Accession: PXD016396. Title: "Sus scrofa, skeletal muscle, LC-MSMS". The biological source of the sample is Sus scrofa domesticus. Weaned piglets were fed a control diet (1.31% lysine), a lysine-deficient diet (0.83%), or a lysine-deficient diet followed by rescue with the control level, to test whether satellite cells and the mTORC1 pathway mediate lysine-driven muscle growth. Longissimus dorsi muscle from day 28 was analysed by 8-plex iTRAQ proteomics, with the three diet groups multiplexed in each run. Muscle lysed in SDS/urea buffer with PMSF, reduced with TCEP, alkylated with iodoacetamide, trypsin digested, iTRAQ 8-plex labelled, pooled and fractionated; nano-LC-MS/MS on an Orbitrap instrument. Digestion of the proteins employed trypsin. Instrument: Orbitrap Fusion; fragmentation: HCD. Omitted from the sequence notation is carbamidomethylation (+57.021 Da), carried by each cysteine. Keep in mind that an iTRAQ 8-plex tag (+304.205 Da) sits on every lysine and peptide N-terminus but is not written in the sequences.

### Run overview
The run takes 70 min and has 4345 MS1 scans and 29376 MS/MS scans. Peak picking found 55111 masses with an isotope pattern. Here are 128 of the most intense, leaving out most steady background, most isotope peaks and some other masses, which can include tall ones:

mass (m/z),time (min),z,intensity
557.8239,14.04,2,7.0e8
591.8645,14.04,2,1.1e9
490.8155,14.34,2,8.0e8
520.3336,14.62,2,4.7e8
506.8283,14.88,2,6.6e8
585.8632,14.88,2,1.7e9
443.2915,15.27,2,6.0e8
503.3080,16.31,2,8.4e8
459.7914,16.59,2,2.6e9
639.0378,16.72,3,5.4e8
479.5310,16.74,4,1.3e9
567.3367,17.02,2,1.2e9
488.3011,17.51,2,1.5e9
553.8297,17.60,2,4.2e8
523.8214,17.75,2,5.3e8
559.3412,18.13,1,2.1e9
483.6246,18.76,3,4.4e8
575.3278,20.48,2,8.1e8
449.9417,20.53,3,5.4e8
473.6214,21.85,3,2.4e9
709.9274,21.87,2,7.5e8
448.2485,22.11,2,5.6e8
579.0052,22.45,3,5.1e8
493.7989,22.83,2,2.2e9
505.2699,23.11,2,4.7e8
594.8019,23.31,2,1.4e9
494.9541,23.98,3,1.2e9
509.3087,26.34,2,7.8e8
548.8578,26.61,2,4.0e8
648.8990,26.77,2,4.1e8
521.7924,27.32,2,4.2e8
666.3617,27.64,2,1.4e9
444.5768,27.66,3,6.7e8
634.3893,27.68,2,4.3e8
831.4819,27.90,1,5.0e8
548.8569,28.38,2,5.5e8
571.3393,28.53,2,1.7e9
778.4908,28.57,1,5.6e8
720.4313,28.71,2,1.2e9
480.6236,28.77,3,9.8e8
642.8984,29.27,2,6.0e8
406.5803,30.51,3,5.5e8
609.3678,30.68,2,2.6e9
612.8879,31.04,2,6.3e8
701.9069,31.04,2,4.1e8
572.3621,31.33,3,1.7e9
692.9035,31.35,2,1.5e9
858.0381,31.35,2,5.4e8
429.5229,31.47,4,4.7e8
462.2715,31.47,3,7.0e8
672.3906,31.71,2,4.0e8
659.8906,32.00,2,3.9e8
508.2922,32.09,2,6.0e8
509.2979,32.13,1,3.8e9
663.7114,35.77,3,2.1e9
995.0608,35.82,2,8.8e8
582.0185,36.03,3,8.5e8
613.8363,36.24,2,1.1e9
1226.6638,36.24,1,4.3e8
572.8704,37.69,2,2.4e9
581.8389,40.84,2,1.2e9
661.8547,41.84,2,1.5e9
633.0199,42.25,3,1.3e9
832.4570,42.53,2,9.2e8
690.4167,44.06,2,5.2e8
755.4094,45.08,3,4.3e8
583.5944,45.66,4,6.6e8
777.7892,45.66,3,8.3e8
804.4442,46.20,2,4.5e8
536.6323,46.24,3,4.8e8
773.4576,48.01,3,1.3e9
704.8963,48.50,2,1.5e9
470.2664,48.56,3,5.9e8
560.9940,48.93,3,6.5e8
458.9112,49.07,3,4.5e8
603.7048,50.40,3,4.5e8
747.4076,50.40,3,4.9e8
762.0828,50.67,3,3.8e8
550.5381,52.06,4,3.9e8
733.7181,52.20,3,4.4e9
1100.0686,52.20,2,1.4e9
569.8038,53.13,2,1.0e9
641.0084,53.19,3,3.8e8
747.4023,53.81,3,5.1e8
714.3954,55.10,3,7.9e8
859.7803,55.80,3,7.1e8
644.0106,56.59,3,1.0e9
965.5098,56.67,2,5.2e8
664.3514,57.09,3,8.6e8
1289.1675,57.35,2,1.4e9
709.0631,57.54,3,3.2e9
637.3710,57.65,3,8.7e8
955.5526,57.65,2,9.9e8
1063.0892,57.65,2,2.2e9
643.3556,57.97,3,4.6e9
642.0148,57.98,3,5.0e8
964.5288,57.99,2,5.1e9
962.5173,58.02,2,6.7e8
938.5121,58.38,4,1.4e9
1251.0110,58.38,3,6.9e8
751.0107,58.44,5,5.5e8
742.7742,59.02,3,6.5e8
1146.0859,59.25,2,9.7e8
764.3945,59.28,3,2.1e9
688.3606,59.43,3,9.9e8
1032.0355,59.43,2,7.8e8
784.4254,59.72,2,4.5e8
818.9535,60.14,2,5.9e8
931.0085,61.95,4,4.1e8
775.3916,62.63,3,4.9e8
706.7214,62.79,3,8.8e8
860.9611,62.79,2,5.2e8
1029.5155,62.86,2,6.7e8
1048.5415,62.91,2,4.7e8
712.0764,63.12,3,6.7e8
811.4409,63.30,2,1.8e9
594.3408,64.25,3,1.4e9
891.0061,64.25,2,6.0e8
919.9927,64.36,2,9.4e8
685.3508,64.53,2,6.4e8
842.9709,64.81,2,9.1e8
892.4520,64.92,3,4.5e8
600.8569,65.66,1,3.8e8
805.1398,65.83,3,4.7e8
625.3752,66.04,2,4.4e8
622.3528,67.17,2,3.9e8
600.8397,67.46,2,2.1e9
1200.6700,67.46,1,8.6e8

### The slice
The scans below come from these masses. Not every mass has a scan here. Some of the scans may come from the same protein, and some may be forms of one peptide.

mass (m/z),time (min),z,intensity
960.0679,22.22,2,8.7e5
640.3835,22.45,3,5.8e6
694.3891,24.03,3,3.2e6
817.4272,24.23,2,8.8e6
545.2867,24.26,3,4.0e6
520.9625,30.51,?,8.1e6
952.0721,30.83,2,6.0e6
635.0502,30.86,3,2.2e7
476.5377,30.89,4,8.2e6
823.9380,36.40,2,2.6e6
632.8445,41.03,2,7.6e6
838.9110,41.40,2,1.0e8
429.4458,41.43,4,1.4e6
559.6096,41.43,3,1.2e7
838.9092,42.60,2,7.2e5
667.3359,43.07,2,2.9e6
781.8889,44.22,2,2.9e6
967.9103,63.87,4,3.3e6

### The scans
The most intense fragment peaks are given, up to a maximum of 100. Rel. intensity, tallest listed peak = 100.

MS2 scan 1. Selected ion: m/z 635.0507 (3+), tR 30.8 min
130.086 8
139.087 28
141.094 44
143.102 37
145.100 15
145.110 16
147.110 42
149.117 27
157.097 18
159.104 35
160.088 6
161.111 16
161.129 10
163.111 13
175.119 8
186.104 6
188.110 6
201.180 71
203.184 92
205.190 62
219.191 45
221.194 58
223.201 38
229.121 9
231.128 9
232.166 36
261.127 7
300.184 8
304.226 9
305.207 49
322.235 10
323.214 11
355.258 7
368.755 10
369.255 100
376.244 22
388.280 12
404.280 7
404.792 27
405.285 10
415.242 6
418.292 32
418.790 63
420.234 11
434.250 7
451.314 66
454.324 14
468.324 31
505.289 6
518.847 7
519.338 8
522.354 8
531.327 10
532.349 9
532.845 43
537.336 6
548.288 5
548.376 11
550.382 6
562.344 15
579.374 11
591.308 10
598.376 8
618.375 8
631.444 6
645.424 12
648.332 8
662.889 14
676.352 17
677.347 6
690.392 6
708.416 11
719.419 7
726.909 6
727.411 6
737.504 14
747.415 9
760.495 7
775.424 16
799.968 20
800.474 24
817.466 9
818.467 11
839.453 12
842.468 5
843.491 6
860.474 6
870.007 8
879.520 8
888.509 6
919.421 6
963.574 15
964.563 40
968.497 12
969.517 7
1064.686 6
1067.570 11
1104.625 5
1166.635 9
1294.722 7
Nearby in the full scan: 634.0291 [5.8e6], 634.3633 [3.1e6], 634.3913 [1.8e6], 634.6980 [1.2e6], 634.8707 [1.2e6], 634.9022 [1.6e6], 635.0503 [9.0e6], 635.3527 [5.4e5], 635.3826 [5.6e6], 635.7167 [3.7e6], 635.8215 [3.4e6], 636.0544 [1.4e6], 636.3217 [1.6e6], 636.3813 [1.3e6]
Peak labels: 451.314 (y1 +K), 579.374 (y2 +Q), 708.416 (y3 +E), 839.453 (y4 +M), 420.234 (y4^2), 968.497 (y5 +E), 1067.570 (y6 +V), 1166.635 (y7 +V), 737.504 (b1 +K), 369.255 (b1^2), 418.790 (b2^2 +V), 468.324 (b3^2 +V), 1064.686 (b4 +E), 532.845 (b4^2), 598.376 (b5^2 +M), 662.889 (b6^2 +E), 726.909 (b7^2 +Q), 562.344 (y2-NH3), 690.392 (y3-H2O), 727.411 (b7^2 13C)
Candidates:
  KVVEMEQK (confidence 0.99)
Source protein: Nebulin isoform 3 (A0A481BBQ7)

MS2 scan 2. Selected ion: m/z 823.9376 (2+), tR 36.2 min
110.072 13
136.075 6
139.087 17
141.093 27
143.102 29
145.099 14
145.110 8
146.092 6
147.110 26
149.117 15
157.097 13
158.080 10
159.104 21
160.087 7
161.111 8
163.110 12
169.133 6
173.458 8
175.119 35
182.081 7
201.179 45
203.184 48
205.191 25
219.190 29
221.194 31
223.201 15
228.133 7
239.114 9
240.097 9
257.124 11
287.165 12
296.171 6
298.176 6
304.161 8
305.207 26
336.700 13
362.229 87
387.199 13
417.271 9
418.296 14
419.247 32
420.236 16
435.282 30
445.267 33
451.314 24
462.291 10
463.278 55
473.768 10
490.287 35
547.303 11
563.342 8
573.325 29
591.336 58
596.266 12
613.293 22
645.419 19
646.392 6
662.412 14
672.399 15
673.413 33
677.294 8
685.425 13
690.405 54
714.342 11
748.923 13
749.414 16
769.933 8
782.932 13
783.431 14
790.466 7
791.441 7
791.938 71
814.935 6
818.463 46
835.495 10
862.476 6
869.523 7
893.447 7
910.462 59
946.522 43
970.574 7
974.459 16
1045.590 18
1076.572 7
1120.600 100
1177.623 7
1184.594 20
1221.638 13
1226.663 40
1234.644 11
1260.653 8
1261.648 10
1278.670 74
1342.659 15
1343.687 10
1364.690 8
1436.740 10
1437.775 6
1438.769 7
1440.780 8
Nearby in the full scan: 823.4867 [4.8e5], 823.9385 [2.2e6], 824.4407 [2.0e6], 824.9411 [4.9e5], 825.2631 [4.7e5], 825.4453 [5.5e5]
Peak labels: 175.119 (y1 +R), 304.161 (y2 +E), 677.294 (y5 +PEM[+15.9949]), 974.459 (y8 +PVT), 1184.594 (y10 +PL), 362.229 (b1 +G), 463.278 (b2 +T), 673.413 (b4 +PL), 869.523 (b6 +PV), 970.574 (b7 +T), 1343.687 (b10 +PEM[+15.9949]), 387.199 (y3-CH4SO), 613.293 (y5-CH4SO), 714.342 (y6-CH4SO), 910.462 (y8-CH4SO), 1120.600 (y10-CH4SO), 1221.638 (y11-CH4SO), 445.267 (b2-H2O), 435.282 (a2), 645.419 (a4), 791.938 (precursor-CH4SO^2), 814.935 (precursor-H2O^2)
Candidates:
  GTPLPVTPEM[+15.9949]ER (confidence 0.99)
Source protein: Nebulin isoform 3 (A0A481BBQ7)

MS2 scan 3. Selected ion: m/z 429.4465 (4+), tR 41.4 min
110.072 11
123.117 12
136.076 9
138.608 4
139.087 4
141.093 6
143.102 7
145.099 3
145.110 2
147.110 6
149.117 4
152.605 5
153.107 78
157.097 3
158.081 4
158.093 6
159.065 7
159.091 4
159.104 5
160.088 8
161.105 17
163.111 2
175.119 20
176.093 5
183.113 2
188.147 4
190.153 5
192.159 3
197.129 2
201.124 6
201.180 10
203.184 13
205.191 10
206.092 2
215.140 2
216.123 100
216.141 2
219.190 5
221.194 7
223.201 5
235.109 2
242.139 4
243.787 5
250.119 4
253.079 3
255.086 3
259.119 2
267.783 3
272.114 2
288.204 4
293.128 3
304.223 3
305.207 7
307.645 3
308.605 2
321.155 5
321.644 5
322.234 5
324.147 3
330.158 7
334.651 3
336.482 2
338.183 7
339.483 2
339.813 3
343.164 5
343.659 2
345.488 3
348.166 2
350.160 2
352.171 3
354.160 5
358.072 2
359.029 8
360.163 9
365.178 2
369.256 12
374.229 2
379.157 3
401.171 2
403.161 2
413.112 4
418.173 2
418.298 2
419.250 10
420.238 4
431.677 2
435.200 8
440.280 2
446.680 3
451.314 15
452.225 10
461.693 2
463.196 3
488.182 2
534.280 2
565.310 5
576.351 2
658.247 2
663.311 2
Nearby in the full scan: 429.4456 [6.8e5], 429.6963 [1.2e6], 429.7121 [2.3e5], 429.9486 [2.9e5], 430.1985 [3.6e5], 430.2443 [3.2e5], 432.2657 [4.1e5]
Peak labels: 175.119 (y1 +R), 338.183 (y2 +Y), 452.225 (y3 +N), 565.310 (y4 +I), 158.093 (y1-NH3), 321.155 (y2-NH3), 435.200 (y3-NH3), 136.076 (immonium Y)
Candidates:
  NTQDFSDINYR, carrying a potassium ion in place of a proton (+37.956 Da) at an undetermined site (confidence 0.40)
Source protein: Nebulin isoform 3 (A0A481BBQ7), if the peptide is right

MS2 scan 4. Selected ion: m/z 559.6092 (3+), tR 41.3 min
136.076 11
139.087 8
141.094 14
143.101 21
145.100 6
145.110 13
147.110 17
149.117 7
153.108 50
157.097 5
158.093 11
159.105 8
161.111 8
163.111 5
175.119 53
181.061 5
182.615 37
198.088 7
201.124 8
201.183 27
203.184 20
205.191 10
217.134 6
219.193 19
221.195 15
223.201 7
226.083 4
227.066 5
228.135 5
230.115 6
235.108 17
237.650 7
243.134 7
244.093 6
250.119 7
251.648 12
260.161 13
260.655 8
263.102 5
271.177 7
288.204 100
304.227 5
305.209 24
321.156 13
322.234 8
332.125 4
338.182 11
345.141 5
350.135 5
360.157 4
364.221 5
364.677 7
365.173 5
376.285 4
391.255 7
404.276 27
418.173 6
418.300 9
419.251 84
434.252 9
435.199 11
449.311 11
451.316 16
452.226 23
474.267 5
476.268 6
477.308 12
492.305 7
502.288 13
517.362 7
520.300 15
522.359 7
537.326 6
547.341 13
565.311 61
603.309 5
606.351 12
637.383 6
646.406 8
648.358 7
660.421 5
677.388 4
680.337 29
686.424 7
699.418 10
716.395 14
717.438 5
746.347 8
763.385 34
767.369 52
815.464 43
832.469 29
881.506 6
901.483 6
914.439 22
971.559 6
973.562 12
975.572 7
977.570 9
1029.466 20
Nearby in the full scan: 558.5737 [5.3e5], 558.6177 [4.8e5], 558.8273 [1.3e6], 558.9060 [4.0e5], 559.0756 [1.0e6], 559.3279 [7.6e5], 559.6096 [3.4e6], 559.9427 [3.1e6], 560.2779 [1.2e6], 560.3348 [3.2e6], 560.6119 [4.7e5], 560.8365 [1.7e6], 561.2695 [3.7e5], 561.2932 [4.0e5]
Peak labels: 175.119 (y1 +R), 338.182 (y2 +Y), 452.226 (y3 +N), 565.311 (y4 +I), 680.337 (y5 +D), 767.369 (y6 +S), 914.439 (y7 +F), 1029.466 (y8 +D), 520.300 (b2 +NT), 648.358 (b3 +Q), 763.385 (b4 +D), 158.093 (y1-NH3), 321.156 (y2-NH3), 435.199 (y3-NH3), 502.288 (b2-H2O), 492.305 (a2), 332.125 (int(DFS-H2O)), 345.141 (int(TQD)), 350.135 (int(DFS)), 136.076 (immonium Y)
Candidates:
  NTQDFSDINYR (confidence 0.99)
Source protein: Nebulin isoform 3 (A0A481BBQ7)

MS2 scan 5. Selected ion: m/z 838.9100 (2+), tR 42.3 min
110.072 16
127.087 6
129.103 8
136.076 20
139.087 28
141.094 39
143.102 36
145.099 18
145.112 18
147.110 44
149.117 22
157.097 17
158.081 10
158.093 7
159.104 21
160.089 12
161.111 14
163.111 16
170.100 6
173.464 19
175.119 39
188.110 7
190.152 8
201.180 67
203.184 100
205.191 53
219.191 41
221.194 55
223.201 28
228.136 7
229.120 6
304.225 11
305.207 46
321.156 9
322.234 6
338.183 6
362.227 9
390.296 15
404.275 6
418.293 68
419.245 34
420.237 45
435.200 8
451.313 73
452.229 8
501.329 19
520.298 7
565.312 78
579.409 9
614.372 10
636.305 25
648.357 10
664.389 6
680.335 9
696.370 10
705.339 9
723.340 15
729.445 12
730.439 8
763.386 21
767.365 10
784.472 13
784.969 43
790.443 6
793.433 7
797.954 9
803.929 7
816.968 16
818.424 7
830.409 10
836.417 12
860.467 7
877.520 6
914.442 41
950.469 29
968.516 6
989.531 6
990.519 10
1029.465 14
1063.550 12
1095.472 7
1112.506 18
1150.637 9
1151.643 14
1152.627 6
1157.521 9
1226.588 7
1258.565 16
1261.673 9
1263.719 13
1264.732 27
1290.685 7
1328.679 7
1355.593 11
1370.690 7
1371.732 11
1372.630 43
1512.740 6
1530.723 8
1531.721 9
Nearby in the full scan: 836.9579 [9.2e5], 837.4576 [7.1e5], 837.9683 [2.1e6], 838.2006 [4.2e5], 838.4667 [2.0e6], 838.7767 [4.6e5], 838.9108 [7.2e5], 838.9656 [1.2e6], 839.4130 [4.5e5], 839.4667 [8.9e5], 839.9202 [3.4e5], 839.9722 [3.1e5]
Same neutral mass as scan 4, at another charge. The peaks in common include scan 4's y1, y2, y3, y4, y5, y6, y7 and y8.
Peak labels: 175.119 (y1 +R), 338.183 (y2 +Y), 452.229 (y3 +N), 565.312 (y4 +I), 680.335 (y5 +D), 767.365 (y6 +S), 914.442 (y7 +F), 1029.465 (y8 +D), 1157.521 (y9 +Q), 1258.565 (y10 +T), 520.298 (b2 +NT), 648.357 (b3 +Q), 763.386 (b4 +D), 1112.506 (b7 +FSD), 158.093 (y1-NH3), 321.156 (y2-NH3), 435.200 (y3-NH3), 1095.472 (b7-NH3), 830.409 (precursor-NH3^2), 136.076 (immonium Y)
Candidates:
  NTQDFSDINYR (confidence 0.99)
Source protein: Nebulin isoform 3 (A0A481BBQ7)

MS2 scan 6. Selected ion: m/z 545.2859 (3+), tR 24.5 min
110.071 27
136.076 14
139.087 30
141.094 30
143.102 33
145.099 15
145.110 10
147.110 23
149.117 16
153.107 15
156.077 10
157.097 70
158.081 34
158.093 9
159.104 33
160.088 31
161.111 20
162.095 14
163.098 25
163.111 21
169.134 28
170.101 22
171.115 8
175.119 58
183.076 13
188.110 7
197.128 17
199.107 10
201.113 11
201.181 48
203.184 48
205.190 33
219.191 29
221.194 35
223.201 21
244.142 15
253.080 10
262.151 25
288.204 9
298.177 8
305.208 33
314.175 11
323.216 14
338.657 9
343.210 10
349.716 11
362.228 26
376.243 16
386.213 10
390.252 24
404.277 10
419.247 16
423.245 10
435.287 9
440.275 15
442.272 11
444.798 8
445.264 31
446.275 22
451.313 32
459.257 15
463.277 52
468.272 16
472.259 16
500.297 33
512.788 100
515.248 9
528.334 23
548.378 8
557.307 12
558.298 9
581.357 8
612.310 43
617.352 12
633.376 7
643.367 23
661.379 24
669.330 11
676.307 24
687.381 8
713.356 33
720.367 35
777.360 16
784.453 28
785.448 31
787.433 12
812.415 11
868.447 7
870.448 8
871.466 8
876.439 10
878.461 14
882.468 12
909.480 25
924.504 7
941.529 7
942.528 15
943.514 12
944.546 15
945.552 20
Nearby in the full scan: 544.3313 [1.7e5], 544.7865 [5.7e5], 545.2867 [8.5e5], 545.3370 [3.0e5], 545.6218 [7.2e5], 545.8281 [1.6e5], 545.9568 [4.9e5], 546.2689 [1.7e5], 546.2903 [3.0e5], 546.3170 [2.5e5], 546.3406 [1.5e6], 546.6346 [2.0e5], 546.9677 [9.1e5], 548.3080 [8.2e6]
Peak labels: 175.119 (y1 +R), 676.307 (y5), 338.657 (y5^2), 777.360 (y6 +T), 876.439 (y7 +V), 362.228 (b1 +G), 463.277 (b2 +T), 661.379 (b4 +PT), 158.093 (y1-NH3), 386.213 (y3-CH4SO), 612.310 (y5-CH4SO), 713.356 (y6-CH4SO), 909.480 (y8-CH4SO), 445.264 (b2-H2O), 643.367 (b4-H2O), 435.287 (a2)
Candidates:
  GTPTPVTPEM[+15.9949]QR (confidence 0.90)
Source protein: Nebulin isoform 3 (A0A481BBQ7)

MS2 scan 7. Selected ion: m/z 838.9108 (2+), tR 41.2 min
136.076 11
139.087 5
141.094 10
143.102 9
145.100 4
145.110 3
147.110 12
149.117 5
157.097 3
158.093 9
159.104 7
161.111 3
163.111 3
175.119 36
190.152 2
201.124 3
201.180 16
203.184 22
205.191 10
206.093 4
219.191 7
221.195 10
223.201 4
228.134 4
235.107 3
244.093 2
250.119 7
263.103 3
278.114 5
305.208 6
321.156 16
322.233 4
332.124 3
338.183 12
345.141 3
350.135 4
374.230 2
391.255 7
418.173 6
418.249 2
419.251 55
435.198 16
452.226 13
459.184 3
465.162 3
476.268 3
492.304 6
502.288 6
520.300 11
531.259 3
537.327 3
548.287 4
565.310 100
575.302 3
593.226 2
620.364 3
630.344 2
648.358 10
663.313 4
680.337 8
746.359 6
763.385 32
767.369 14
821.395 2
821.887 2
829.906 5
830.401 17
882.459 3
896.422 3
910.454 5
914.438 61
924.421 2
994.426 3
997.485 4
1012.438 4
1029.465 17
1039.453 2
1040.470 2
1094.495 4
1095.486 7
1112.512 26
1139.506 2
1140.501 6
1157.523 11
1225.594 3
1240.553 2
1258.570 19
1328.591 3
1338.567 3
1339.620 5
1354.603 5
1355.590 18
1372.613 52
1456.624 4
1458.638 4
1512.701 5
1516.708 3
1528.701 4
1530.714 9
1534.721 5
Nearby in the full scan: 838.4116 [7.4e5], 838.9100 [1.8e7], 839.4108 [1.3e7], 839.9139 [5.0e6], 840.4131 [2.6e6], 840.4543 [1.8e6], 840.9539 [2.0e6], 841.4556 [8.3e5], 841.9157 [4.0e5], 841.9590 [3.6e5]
The same neutral mass as scan 4, in a different charge state and at about the same time. Recurring here: that scan's y1, y2, y3, y4, y5, y6, y7 and y8.
Peak labels: 175.119 (y1 +R), 338.183 (y2 +Y), 452.226 (y3 +N), 565.310 (y4 +I), 680.337 (y5 +D), 767.369 (y6 +S), 914.438 (y7 +F), 1029.465 (y8 +D), 1157.523 (y9 +Q), 1258.570 (y10 +T), 419.251 (b1 +N), 520.300 (b2 +T), 648.358 (b3 +Q), 763.385 (b4 +D), 910.454 (b5 +F), 997.485 (b6 +S), 1112.512 (b7 +D), 1225.594 (b8 +I), 158.093 (y1-NH3), 321.156 (y2-NH3), 435.198 (y3-NH3), 548.287 (y4-NH3), 663.313 (y5-NH3), 896.422 (y7-H2O), 1012.438 (y8-NH3), 1139.506 (y9-H2O), 1140.501 (y9-NH3), 1240.553 (y10-H2O), 502.288 (b2-H2O), 630.344 (b3-H2O), 746.359 (b4-NH3), 1094.495 (b7-H2O), 1095.486 (b7-NH3), 391.255 (a1), 492.304 (a2), 620.364 (a3), 882.459 (a5), 829.906 (precursor-H2O^2), 830.401 (precursor-NH3^2), 228.134 (int(IN)), 235.107 (int(FS)), 244.093 (int(QD)), 250.119 (int(NY-CO)), 263.103 (int(DF)), 278.114 (int(NY)), 332.124 (int(DFS-H2O)), 345.141 (int(TQD)), 350.135 (int(DFS)), 465.162 (int(DFSD)), 136.076 (immonium Y)
Candidates:
  NTQDFSDINYR (confidence 0.99)
Source protein: Nebulin isoform 3 (A0A481BBQ7)

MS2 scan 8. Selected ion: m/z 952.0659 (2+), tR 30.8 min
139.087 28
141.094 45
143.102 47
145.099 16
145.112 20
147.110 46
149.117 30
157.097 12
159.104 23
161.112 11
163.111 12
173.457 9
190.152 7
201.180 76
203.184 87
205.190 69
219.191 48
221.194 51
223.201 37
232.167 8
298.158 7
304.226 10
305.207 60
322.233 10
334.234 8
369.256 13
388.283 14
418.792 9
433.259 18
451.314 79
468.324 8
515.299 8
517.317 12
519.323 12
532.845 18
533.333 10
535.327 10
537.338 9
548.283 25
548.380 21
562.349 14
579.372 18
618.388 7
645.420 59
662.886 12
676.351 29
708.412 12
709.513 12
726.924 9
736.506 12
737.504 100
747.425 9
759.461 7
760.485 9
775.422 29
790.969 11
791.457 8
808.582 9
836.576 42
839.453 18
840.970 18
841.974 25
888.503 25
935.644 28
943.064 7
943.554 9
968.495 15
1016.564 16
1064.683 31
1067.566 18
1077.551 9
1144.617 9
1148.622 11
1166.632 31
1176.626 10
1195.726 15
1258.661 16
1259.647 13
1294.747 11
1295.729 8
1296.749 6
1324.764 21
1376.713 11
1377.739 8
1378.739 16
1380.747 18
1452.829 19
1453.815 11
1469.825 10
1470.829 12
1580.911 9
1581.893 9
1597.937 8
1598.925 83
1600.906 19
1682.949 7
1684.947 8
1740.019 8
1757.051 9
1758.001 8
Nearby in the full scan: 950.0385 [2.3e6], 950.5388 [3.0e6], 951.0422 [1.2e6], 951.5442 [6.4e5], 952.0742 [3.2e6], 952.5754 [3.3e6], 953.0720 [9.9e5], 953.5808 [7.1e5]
Same neutral mass as scan 1, at another charge and at about the same time. The peaks in common include that scan's b6^2, y1, y2, y3, y4, y5, y6 and y7.
Peak labels: 451.314 (y1 +K), 579.372 (y2 +Q), 708.412 (y3 +E), 839.453 (y4 +M), 968.495 (y5 +E), 1067.566 (y6 +V), 1166.632 (y7 +V), 737.504 (b1 +K), 836.576 (b2 +V), 935.644 (b3 +V), 1064.683 (b4 +E), 532.845 (b4^2), 1195.726 (b5 +M), 1324.764 (b6 +E), 662.886 (b6^2), 1452.829 (b7 +Q), 562.349 (y2-NH3), 1148.622 (y7-H2O), 709.513 (a1), 808.582 (a2), 943.064 (precursor-H2O^2), 943.554 (precursor-NH3^2)
Candidates:
  KVVEMEQK (confidence 0.99)
Source protein: Nebulin isoform 3 (A0A481BBQ7)

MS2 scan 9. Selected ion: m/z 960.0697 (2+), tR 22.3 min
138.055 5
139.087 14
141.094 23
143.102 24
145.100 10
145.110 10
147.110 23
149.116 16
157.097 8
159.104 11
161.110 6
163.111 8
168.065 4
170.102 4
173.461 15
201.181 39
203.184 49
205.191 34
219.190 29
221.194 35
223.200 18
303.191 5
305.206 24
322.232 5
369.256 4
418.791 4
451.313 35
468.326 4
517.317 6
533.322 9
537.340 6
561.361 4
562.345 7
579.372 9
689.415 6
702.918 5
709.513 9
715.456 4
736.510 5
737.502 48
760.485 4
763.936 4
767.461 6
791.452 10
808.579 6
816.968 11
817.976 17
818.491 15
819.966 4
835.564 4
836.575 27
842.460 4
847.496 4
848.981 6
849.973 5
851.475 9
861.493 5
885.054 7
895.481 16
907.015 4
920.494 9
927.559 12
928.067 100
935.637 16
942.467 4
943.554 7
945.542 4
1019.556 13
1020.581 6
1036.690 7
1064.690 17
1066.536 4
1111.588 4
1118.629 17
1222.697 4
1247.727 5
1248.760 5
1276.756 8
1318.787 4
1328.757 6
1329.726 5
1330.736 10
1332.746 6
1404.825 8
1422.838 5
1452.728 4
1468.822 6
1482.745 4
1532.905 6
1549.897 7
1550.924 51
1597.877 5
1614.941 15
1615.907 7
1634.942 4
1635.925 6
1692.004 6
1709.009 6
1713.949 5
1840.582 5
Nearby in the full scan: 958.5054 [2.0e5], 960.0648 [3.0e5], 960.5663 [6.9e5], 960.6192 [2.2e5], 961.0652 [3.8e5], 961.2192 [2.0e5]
Relative to scan 1, the neutral mass is about 15.99 Da heavier. The peaks in common include that scan's b1, b4, y1 and y2.
Peak labels: 451.313 (y1 +K), 579.372 (y2 +Q), 737.502 (b1 +K), 836.575 (b2 +V), 935.637 (b3 +V), 1064.690 (b4 +E), 1468.822 (b7 +M[+15.9949]EQ), 561.361 (y2-H2O), 562.345 (y2-NH3), 791.452 (y4-CH4SO), 920.494 (y5-CH4SO), 1019.556 (y6-CH4SO), 1066.536 (y6-NH3), 1118.629 (y7-CH4SO), 1276.756 (b6-CH4SO), 1404.825 (b7-CH4SO), 709.513 (a1), 808.579 (a2), 1036.690 (a4), 928.067 (precursor-CH4SO^2)
Candidates:
  KVVEM[+15.9949]EQK (confidence 0.99)
Source protein: Nebulin isoform 3 (A0A481BBQ7)

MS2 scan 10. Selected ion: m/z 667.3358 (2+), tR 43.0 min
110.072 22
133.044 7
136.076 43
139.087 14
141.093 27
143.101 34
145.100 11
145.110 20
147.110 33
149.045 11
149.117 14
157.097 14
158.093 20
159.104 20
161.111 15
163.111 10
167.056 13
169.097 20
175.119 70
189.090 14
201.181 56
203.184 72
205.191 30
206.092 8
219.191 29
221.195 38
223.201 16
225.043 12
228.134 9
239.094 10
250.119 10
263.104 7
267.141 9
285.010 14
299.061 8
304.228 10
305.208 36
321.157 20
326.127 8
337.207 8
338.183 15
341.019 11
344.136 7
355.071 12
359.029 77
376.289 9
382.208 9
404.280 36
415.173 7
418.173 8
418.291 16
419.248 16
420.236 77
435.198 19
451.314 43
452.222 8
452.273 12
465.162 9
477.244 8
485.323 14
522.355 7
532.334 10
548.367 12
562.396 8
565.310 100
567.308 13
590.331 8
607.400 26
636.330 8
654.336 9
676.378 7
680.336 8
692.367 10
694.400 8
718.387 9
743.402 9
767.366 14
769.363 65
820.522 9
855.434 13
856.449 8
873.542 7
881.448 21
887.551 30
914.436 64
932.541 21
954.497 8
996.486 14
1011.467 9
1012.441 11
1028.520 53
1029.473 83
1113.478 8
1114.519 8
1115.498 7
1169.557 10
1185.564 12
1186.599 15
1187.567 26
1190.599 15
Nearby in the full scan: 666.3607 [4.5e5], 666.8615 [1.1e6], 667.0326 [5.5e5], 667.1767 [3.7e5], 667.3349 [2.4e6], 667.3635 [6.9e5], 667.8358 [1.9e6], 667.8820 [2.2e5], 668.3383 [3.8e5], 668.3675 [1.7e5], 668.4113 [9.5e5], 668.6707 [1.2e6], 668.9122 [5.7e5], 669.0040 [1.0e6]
Relative to scan 5, this peptide measures about 343.15 Da lighter. Shared peaks include that scan's y1, y2, y3, y4, y5, y6 and y7. Moved by the same mass: that scan's b4 to 420.236 (b1 here), b7 to 769.363 (b4 here).
Peak labels: 175.119 (y1 +R), 338.183 (y2 +Y), 452.222 (y3 +N), 565.310 (y4 +I), 680.336 (y5 +D), 767.366 (y6 +S), 914.436 (y7 +F), 420.236 (b1 +D), 567.308 (b2 +F), 654.336 (b3 +S), 769.363 (b4 +D), 996.486 (b6 +IN), 158.093 (y1-NH3), 321.157 (y2-NH3), 435.198 (y3-NH3), 636.330 (b3-H2O), 136.076 (immonium Y)
Candidates:
  DFSDINYR (confidence 0.99)
Source protein: Nebulin isoform 3 (A0A481BBQ7)

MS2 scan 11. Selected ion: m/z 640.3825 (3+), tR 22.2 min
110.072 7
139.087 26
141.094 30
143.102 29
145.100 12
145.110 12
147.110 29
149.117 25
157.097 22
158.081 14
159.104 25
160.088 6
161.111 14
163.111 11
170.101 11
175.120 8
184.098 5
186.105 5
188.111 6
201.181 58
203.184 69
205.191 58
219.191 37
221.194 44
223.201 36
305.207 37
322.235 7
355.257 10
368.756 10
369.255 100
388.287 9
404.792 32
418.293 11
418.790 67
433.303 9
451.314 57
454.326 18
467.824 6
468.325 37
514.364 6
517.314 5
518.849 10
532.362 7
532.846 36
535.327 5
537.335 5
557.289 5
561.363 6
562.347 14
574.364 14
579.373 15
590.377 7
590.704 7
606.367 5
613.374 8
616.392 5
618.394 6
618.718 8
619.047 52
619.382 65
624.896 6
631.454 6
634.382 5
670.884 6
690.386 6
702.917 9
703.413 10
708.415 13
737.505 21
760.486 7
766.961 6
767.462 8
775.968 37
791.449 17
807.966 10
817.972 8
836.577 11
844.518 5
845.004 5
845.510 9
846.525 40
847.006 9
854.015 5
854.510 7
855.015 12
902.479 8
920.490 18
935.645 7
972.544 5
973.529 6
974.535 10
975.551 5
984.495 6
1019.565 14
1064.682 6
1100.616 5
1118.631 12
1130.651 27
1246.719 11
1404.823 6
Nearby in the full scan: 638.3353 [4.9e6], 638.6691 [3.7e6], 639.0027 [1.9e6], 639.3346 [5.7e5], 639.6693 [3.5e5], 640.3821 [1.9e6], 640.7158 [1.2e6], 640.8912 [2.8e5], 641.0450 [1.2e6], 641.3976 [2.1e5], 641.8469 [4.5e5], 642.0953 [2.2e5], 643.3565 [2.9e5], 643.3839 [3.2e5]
Same neutral mass as scan 9, at another charge and at about the same time. The peaks in common include scan 9's b1, b2, b3, b4, y1 and y2.
Peak labels: 451.314 (y1 +K), 579.373 (y2 +Q), 708.415 (y3 +E), 984.495 (y5 +EM[+15.9949]), 737.505 (b1 +K), 369.255 (b1^2), 836.577 (b2 +V), 418.790 (b2^2), 935.645 (b3 +V), 468.325 (b3^2), 1064.682 (b4 +E), 532.846 (b4^2), 606.367 (b5^2 +M[+15.9949]), 670.884 (b6^2 +E), 433.303 (y1-H2O), 561.363 (y2-H2O), 562.347 (y2-NH3), 791.449 (y4-CH4SO), 920.490 (y5-CH4SO), 1019.565 (y6-CH4SO), 1118.631 (y7-CH4SO), 1404.823 (b7-CH4SO), 619.047 (precursor-CH4SO^3), 634.382 (precursor-H2O^3), 619.382 (precursor-CH4SO^3 13C)
Candidates:
  KVVEM[+15.9949]EQK (confidence 0.99)
Source protein: Nebulin isoform 3 (A0A481BBQ7)

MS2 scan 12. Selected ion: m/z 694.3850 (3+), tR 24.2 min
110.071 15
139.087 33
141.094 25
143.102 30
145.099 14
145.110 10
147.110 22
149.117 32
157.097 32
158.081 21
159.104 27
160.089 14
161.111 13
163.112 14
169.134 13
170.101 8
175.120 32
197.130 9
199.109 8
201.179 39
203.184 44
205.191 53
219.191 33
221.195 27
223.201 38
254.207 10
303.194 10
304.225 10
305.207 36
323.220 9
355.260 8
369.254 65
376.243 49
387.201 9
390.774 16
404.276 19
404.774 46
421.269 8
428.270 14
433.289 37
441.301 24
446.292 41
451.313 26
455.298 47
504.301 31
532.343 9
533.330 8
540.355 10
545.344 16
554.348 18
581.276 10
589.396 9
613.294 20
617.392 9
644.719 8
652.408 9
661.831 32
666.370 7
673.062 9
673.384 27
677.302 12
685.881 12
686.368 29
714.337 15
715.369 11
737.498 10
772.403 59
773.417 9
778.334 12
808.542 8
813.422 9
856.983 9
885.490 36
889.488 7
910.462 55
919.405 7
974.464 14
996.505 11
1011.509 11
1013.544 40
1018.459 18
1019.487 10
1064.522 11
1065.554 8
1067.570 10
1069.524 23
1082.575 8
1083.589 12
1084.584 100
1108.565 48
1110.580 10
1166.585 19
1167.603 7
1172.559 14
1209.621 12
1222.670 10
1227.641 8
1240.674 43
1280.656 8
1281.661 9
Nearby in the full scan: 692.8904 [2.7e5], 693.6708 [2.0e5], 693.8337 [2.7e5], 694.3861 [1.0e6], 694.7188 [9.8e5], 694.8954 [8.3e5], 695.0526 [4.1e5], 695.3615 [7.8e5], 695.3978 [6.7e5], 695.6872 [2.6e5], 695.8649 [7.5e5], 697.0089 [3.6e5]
Peak labels: 175.120 (y1 +R), 677.302 (y5), 778.334 (y6 +T), 974.464 (y8 +PV), 1172.559 (y10 +PT), 737.498 (b1 +K), 369.254 (b1^2), 808.542 (b2 +A), 404.774 (b2^2), 455.298 (b3^2 +T), 554.348 (b5^2 +PT), 652.408 (b7^2 +PV), 889.488 (b11^2), 714.337 (y6-CH4SO), 446.292 (b3-H2O^2), 545.344 (b5-H2O^2), 305.207 (whole tag)
Candidates:
  KATPTPVTPEM[+15.9949]ER (confidence 0.99)
Source protein: Nebulin isoform 3 (A0A481BBQ7)

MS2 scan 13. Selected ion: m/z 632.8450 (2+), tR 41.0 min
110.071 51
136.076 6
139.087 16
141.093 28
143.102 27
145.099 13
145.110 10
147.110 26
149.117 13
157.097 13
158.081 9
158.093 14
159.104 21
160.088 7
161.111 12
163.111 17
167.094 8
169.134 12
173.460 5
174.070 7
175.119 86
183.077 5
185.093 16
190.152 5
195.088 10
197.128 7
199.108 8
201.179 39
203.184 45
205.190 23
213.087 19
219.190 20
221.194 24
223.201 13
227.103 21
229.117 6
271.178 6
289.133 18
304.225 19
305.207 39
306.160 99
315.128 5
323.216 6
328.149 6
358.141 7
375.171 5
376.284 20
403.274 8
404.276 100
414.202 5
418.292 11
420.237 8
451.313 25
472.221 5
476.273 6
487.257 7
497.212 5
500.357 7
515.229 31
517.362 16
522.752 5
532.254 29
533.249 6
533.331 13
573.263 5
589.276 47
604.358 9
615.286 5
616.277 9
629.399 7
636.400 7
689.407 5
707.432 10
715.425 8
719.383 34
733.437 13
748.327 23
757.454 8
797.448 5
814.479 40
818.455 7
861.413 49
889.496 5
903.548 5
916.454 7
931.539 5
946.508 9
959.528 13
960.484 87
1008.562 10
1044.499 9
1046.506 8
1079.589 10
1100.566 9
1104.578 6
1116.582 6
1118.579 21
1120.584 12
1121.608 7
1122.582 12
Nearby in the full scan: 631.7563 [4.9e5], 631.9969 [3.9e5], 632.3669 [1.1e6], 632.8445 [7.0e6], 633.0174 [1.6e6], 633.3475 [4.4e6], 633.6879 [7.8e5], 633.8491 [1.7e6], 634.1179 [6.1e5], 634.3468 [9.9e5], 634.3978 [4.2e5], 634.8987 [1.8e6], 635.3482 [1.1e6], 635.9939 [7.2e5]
Peak labels: 175.119 (y1 +R), 306.160 (y2 +M), 532.254 (y4 +PE), 748.327 (y6 +DT), 861.413 (y7 +L), 404.276 (b1 +V), 517.362 (b2 +L), 733.437 (b4 +DT), 959.528 (b6 +PE), 158.093 (y1-NH3), 289.133 (y2-NH3), 515.229 (y4-NH3), 615.286 (y5-H2O), 616.277 (y5-NH3), 715.425 (b4-H2O), 376.284 (a1), 931.539 (a6), 328.149 (int(TPE)), 358.141 (int(PEM))
Candidates:
  VLDTPEMR (confidence 0.95)
Source protein: Nebulin isoform 3 (A0A481BBQ7)

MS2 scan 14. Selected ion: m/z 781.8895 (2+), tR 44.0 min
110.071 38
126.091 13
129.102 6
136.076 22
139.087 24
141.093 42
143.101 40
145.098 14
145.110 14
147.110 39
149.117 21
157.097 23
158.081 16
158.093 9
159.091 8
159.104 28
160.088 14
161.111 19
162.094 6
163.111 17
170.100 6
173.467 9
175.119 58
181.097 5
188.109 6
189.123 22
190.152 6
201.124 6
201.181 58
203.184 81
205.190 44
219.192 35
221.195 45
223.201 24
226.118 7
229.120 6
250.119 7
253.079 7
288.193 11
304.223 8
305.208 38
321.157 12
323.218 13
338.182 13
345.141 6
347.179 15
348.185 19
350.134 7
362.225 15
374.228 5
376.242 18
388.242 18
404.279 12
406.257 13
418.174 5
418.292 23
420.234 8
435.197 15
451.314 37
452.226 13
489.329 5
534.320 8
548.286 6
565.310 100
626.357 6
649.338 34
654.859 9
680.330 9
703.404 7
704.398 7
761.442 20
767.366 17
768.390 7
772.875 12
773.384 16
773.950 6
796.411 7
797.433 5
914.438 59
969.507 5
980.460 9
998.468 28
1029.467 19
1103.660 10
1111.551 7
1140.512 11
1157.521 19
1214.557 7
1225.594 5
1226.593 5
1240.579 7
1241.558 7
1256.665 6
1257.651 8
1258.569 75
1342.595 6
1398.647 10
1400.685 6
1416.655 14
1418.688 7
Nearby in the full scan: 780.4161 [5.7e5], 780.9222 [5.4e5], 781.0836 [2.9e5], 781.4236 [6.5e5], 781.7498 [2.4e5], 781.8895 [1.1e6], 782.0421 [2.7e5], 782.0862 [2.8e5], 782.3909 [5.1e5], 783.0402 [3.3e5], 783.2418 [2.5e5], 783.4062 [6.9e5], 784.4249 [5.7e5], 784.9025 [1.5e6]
Compared with scan 5, the neutral mass is about 114.04 Da lighter. Recurring here: scan 5's y2, y3, y4, y5, y6, y7, y8 and y9. Moved by the same mass: scan 5's b2 to 406.257 (b1 here), b3 to 534.320 (b2 here), b4 to 649.338 (b3 here), b7 to 998.468 (b6 here).
Peak labels: 175.119 (y1 +R), 338.182 (y2 +Y), 452.226 (y3 +N), 565.310 (y4 +I), 680.330 (y5 +D), 767.366 (y6 +S), 914.438 (y7 +F), 1029.467 (y8 +D), 1157.521 (y9 +Q), 406.257 (b1 +T), 534.320 (b2 +Q), 649.338 (b3 +D), 796.411 (b4 +F), 998.468 (b6 +SD), 1111.551 (b7 +I), 1225.594 (b8 +N), 158.093 (y1-NH3), 321.157 (y2-NH3), 435.197 (y3-NH3), 548.286 (y4-NH3), 1140.512 (y9-NH3), 980.460 (b6-H2O), 772.875 (precursor-H2O^2), 773.384 (precursor-NH3^2), 350.134 (int(DFS)), 136.076 (immonium Y), 1226.593 (b8 13C)
Candidates:
  TQDFSDINYR (confidence 0.99)
Source protein: Nebulin isoform 3 (A0A481BBQ7)

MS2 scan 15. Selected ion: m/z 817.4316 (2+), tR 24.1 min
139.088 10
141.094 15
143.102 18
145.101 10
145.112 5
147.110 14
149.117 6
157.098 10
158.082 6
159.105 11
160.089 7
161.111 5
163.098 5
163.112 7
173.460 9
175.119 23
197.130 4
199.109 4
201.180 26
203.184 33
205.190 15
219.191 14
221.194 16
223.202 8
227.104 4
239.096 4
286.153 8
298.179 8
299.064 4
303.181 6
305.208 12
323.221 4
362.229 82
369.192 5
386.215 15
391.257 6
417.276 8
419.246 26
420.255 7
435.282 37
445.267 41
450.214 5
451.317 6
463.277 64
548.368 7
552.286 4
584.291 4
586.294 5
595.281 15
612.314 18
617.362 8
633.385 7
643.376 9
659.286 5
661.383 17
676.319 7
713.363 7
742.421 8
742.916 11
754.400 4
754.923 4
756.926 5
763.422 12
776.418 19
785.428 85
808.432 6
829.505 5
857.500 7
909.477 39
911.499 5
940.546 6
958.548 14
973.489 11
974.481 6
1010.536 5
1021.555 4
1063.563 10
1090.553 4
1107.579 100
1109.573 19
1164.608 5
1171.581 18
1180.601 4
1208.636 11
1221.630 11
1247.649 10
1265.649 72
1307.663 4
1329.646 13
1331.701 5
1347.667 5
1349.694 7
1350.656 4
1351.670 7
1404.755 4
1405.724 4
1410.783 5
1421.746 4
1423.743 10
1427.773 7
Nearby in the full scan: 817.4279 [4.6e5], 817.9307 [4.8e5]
The same neutral mass as scan 6, in a different charge state and at about the same time. Recurring here: that scan's b1, b2, b4, y1 and y5.
Peak labels: 175.119 (y1 +R), 303.181 (y2 +Q), 450.214 (y3 +M[+15.9949]), 676.319 (y5 +PE), 973.489 (y8 +PVT), 1171.581 (y10 +PT), 586.294 (y10^2), 362.229 (b1 +G), 463.277 (b2 +T), 661.383 (b4 +PT), 857.500 (b6 +PV), 958.548 (b7 +T), 1331.701 (b10 +PEM[+15.9949]), 286.153 (y2-NH3), 386.215 (y3-CH4SO), 612.314 (y5-CH4SO), 659.286 (y5-NH3), 713.363 (y6-CH4SO), 909.477 (y8-CH4SO), 1107.579 (y10-CH4SO), 1208.636 (y11-CH4SO), 445.267 (b2-H2O), 643.376 (b4-H2O), 940.546 (b7-H2O), 435.282 (a2), 633.385 (a4), 829.505 (a6), 785.428 (precursor-CH4SO^2), 808.432 (precursor-H2O^2), 298.179 (int(TPV))
Candidates:
  GTPTPVTPEM[+15.9949]QR (confidence 0.99)
Source protein: Nebulin isoform 3 (A0A481BBQ7)

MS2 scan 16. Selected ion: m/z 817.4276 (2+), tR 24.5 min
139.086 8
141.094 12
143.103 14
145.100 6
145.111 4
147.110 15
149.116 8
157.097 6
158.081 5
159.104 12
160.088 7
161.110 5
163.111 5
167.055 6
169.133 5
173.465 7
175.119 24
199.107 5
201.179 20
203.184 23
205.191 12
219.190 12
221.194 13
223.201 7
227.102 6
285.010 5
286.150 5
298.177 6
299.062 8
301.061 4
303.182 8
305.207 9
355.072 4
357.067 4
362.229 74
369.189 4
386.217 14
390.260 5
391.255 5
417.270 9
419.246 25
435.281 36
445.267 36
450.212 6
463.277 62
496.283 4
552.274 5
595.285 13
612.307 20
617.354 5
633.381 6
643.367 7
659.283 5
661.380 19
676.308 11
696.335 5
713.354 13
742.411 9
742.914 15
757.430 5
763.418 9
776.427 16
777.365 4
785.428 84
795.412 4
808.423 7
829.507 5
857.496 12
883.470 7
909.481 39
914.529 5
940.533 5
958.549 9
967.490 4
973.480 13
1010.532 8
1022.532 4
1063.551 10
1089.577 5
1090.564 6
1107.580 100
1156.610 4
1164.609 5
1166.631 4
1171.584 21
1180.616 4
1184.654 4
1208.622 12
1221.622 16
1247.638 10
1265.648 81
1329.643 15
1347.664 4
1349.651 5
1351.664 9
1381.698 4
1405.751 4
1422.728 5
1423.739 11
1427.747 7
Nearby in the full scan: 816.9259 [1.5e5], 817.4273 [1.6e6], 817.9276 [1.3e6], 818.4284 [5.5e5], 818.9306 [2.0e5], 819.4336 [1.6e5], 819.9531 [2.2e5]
The same neutral mass as scan 6, in a different charge state and at about the same time. Recurring here: scan 6's b1, b2, b4, y1, y5 and y6.
Peak labels: 175.119 (y1 +R), 303.182 (y2 +Q), 450.212 (y3 +M[+15.9949]), 676.308 (y5 +PE), 777.365 (y6 +T), 973.480 (y8 +PV), 1171.584 (y10 +PT), 362.229 (b1 +G), 463.277 (b2 +T), 661.380 (b4 +PT), 857.496 (b6 +PV), 958.549 (b7 +T), 1184.654 (b9 +PE), 286.150 (y2-NH3), 386.217 (y3-CH4SO), 612.307 (y5-CH4SO), 659.283 (y5-NH3), 713.354 (y6-CH4SO), 909.481 (y8-CH4SO), 1010.532 (y9-CH4SO), 1107.580 (y10-CH4SO), 1208.622 (y11-CH4SO), 445.267 (b2-H2O), 643.367 (b4-H2O), 940.533 (b7-H2O), 1166.631 (b9-H2O), 435.281 (a2), 829.507 (a6), 785.428 (precursor-CH4SO^2), 808.423 (precursor-H2O^2), 298.177 (int(TPV))
Candidates:
  GTPTPVTPEM[+15.9949]QR (confidence 0.99)
Source protein: Nebulin isoform 3 (A0A481BBQ7)

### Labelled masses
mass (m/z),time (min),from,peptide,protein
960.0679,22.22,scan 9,KVVEM[+15.9949]EQK,Nebulin isoform 3 (A0A481BBQ7)
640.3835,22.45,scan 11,KVVEM[+15.9949]EQK,Nebulin isoform 3 (A0A481BBQ7)
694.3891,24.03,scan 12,KATPTPVTPEM[+15.9949]ER,Nebulin isoform 3 (A0A481BBQ7)
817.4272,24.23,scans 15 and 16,GTPTPVTPEM[+15.9949]QR,Nebulin isoform 3 (A0A481BBQ7)
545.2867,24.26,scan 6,GTPTPVTPEM[+15.9949]QR,Nebulin isoform 3 (A0A481BBQ7)
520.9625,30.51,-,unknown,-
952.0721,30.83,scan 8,KVVEMEQK,Nebulin isoform 3 (A0A481BBQ7)
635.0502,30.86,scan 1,KVVEMEQK,Nebulin isoform 3 (A0A481BBQ7)
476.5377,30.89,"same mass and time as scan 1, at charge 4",KVVEMEQK,Nebulin isoform 3 (A0A481BBQ7)
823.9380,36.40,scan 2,GTPLPVTPEM[+15.9949]ER,Nebulin isoform 3 (A0A481BBQ7)
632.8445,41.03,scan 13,VLDTPEMR,Nebulin isoform 3 (A0A481BBQ7)
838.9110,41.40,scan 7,NTQDFSDINYR,Nebulin isoform 3 (A0A481BBQ7)
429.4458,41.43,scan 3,NTQDFSDINYR with a potassium ion in place of a proton (+37.956 Da) (unlocalised) (only a guess),"Nebulin isoform 3 (A0A481BBQ7), if the peptide is right"
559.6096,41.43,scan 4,NTQDFSDINYR,Nebulin isoform 3 (A0A481BBQ7)
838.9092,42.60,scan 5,NTQDFSDINYR,Nebulin isoform 3 (A0A481BBQ7)
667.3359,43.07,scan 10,DFSDINYR,Nebulin isoform 3 (A0A481BBQ7)
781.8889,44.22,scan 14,TQDFSDINYR,Nebulin isoform 3 (A0A481BBQ7)
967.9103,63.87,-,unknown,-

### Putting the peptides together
- Scans 1, 2, 4, 5, 6, 7, 8, 9, 10, 11, 12, 13, 14, 15 and 16: 8 peptides of Nebulin isoform 3 (A0A481BBQ7). These scans cover residues 6258-6269, 6382-6393, 6412-6424, 6452-6459, 6499-6509 and 6514-6521 of its 6704 residues. Scan 3 may belong here too.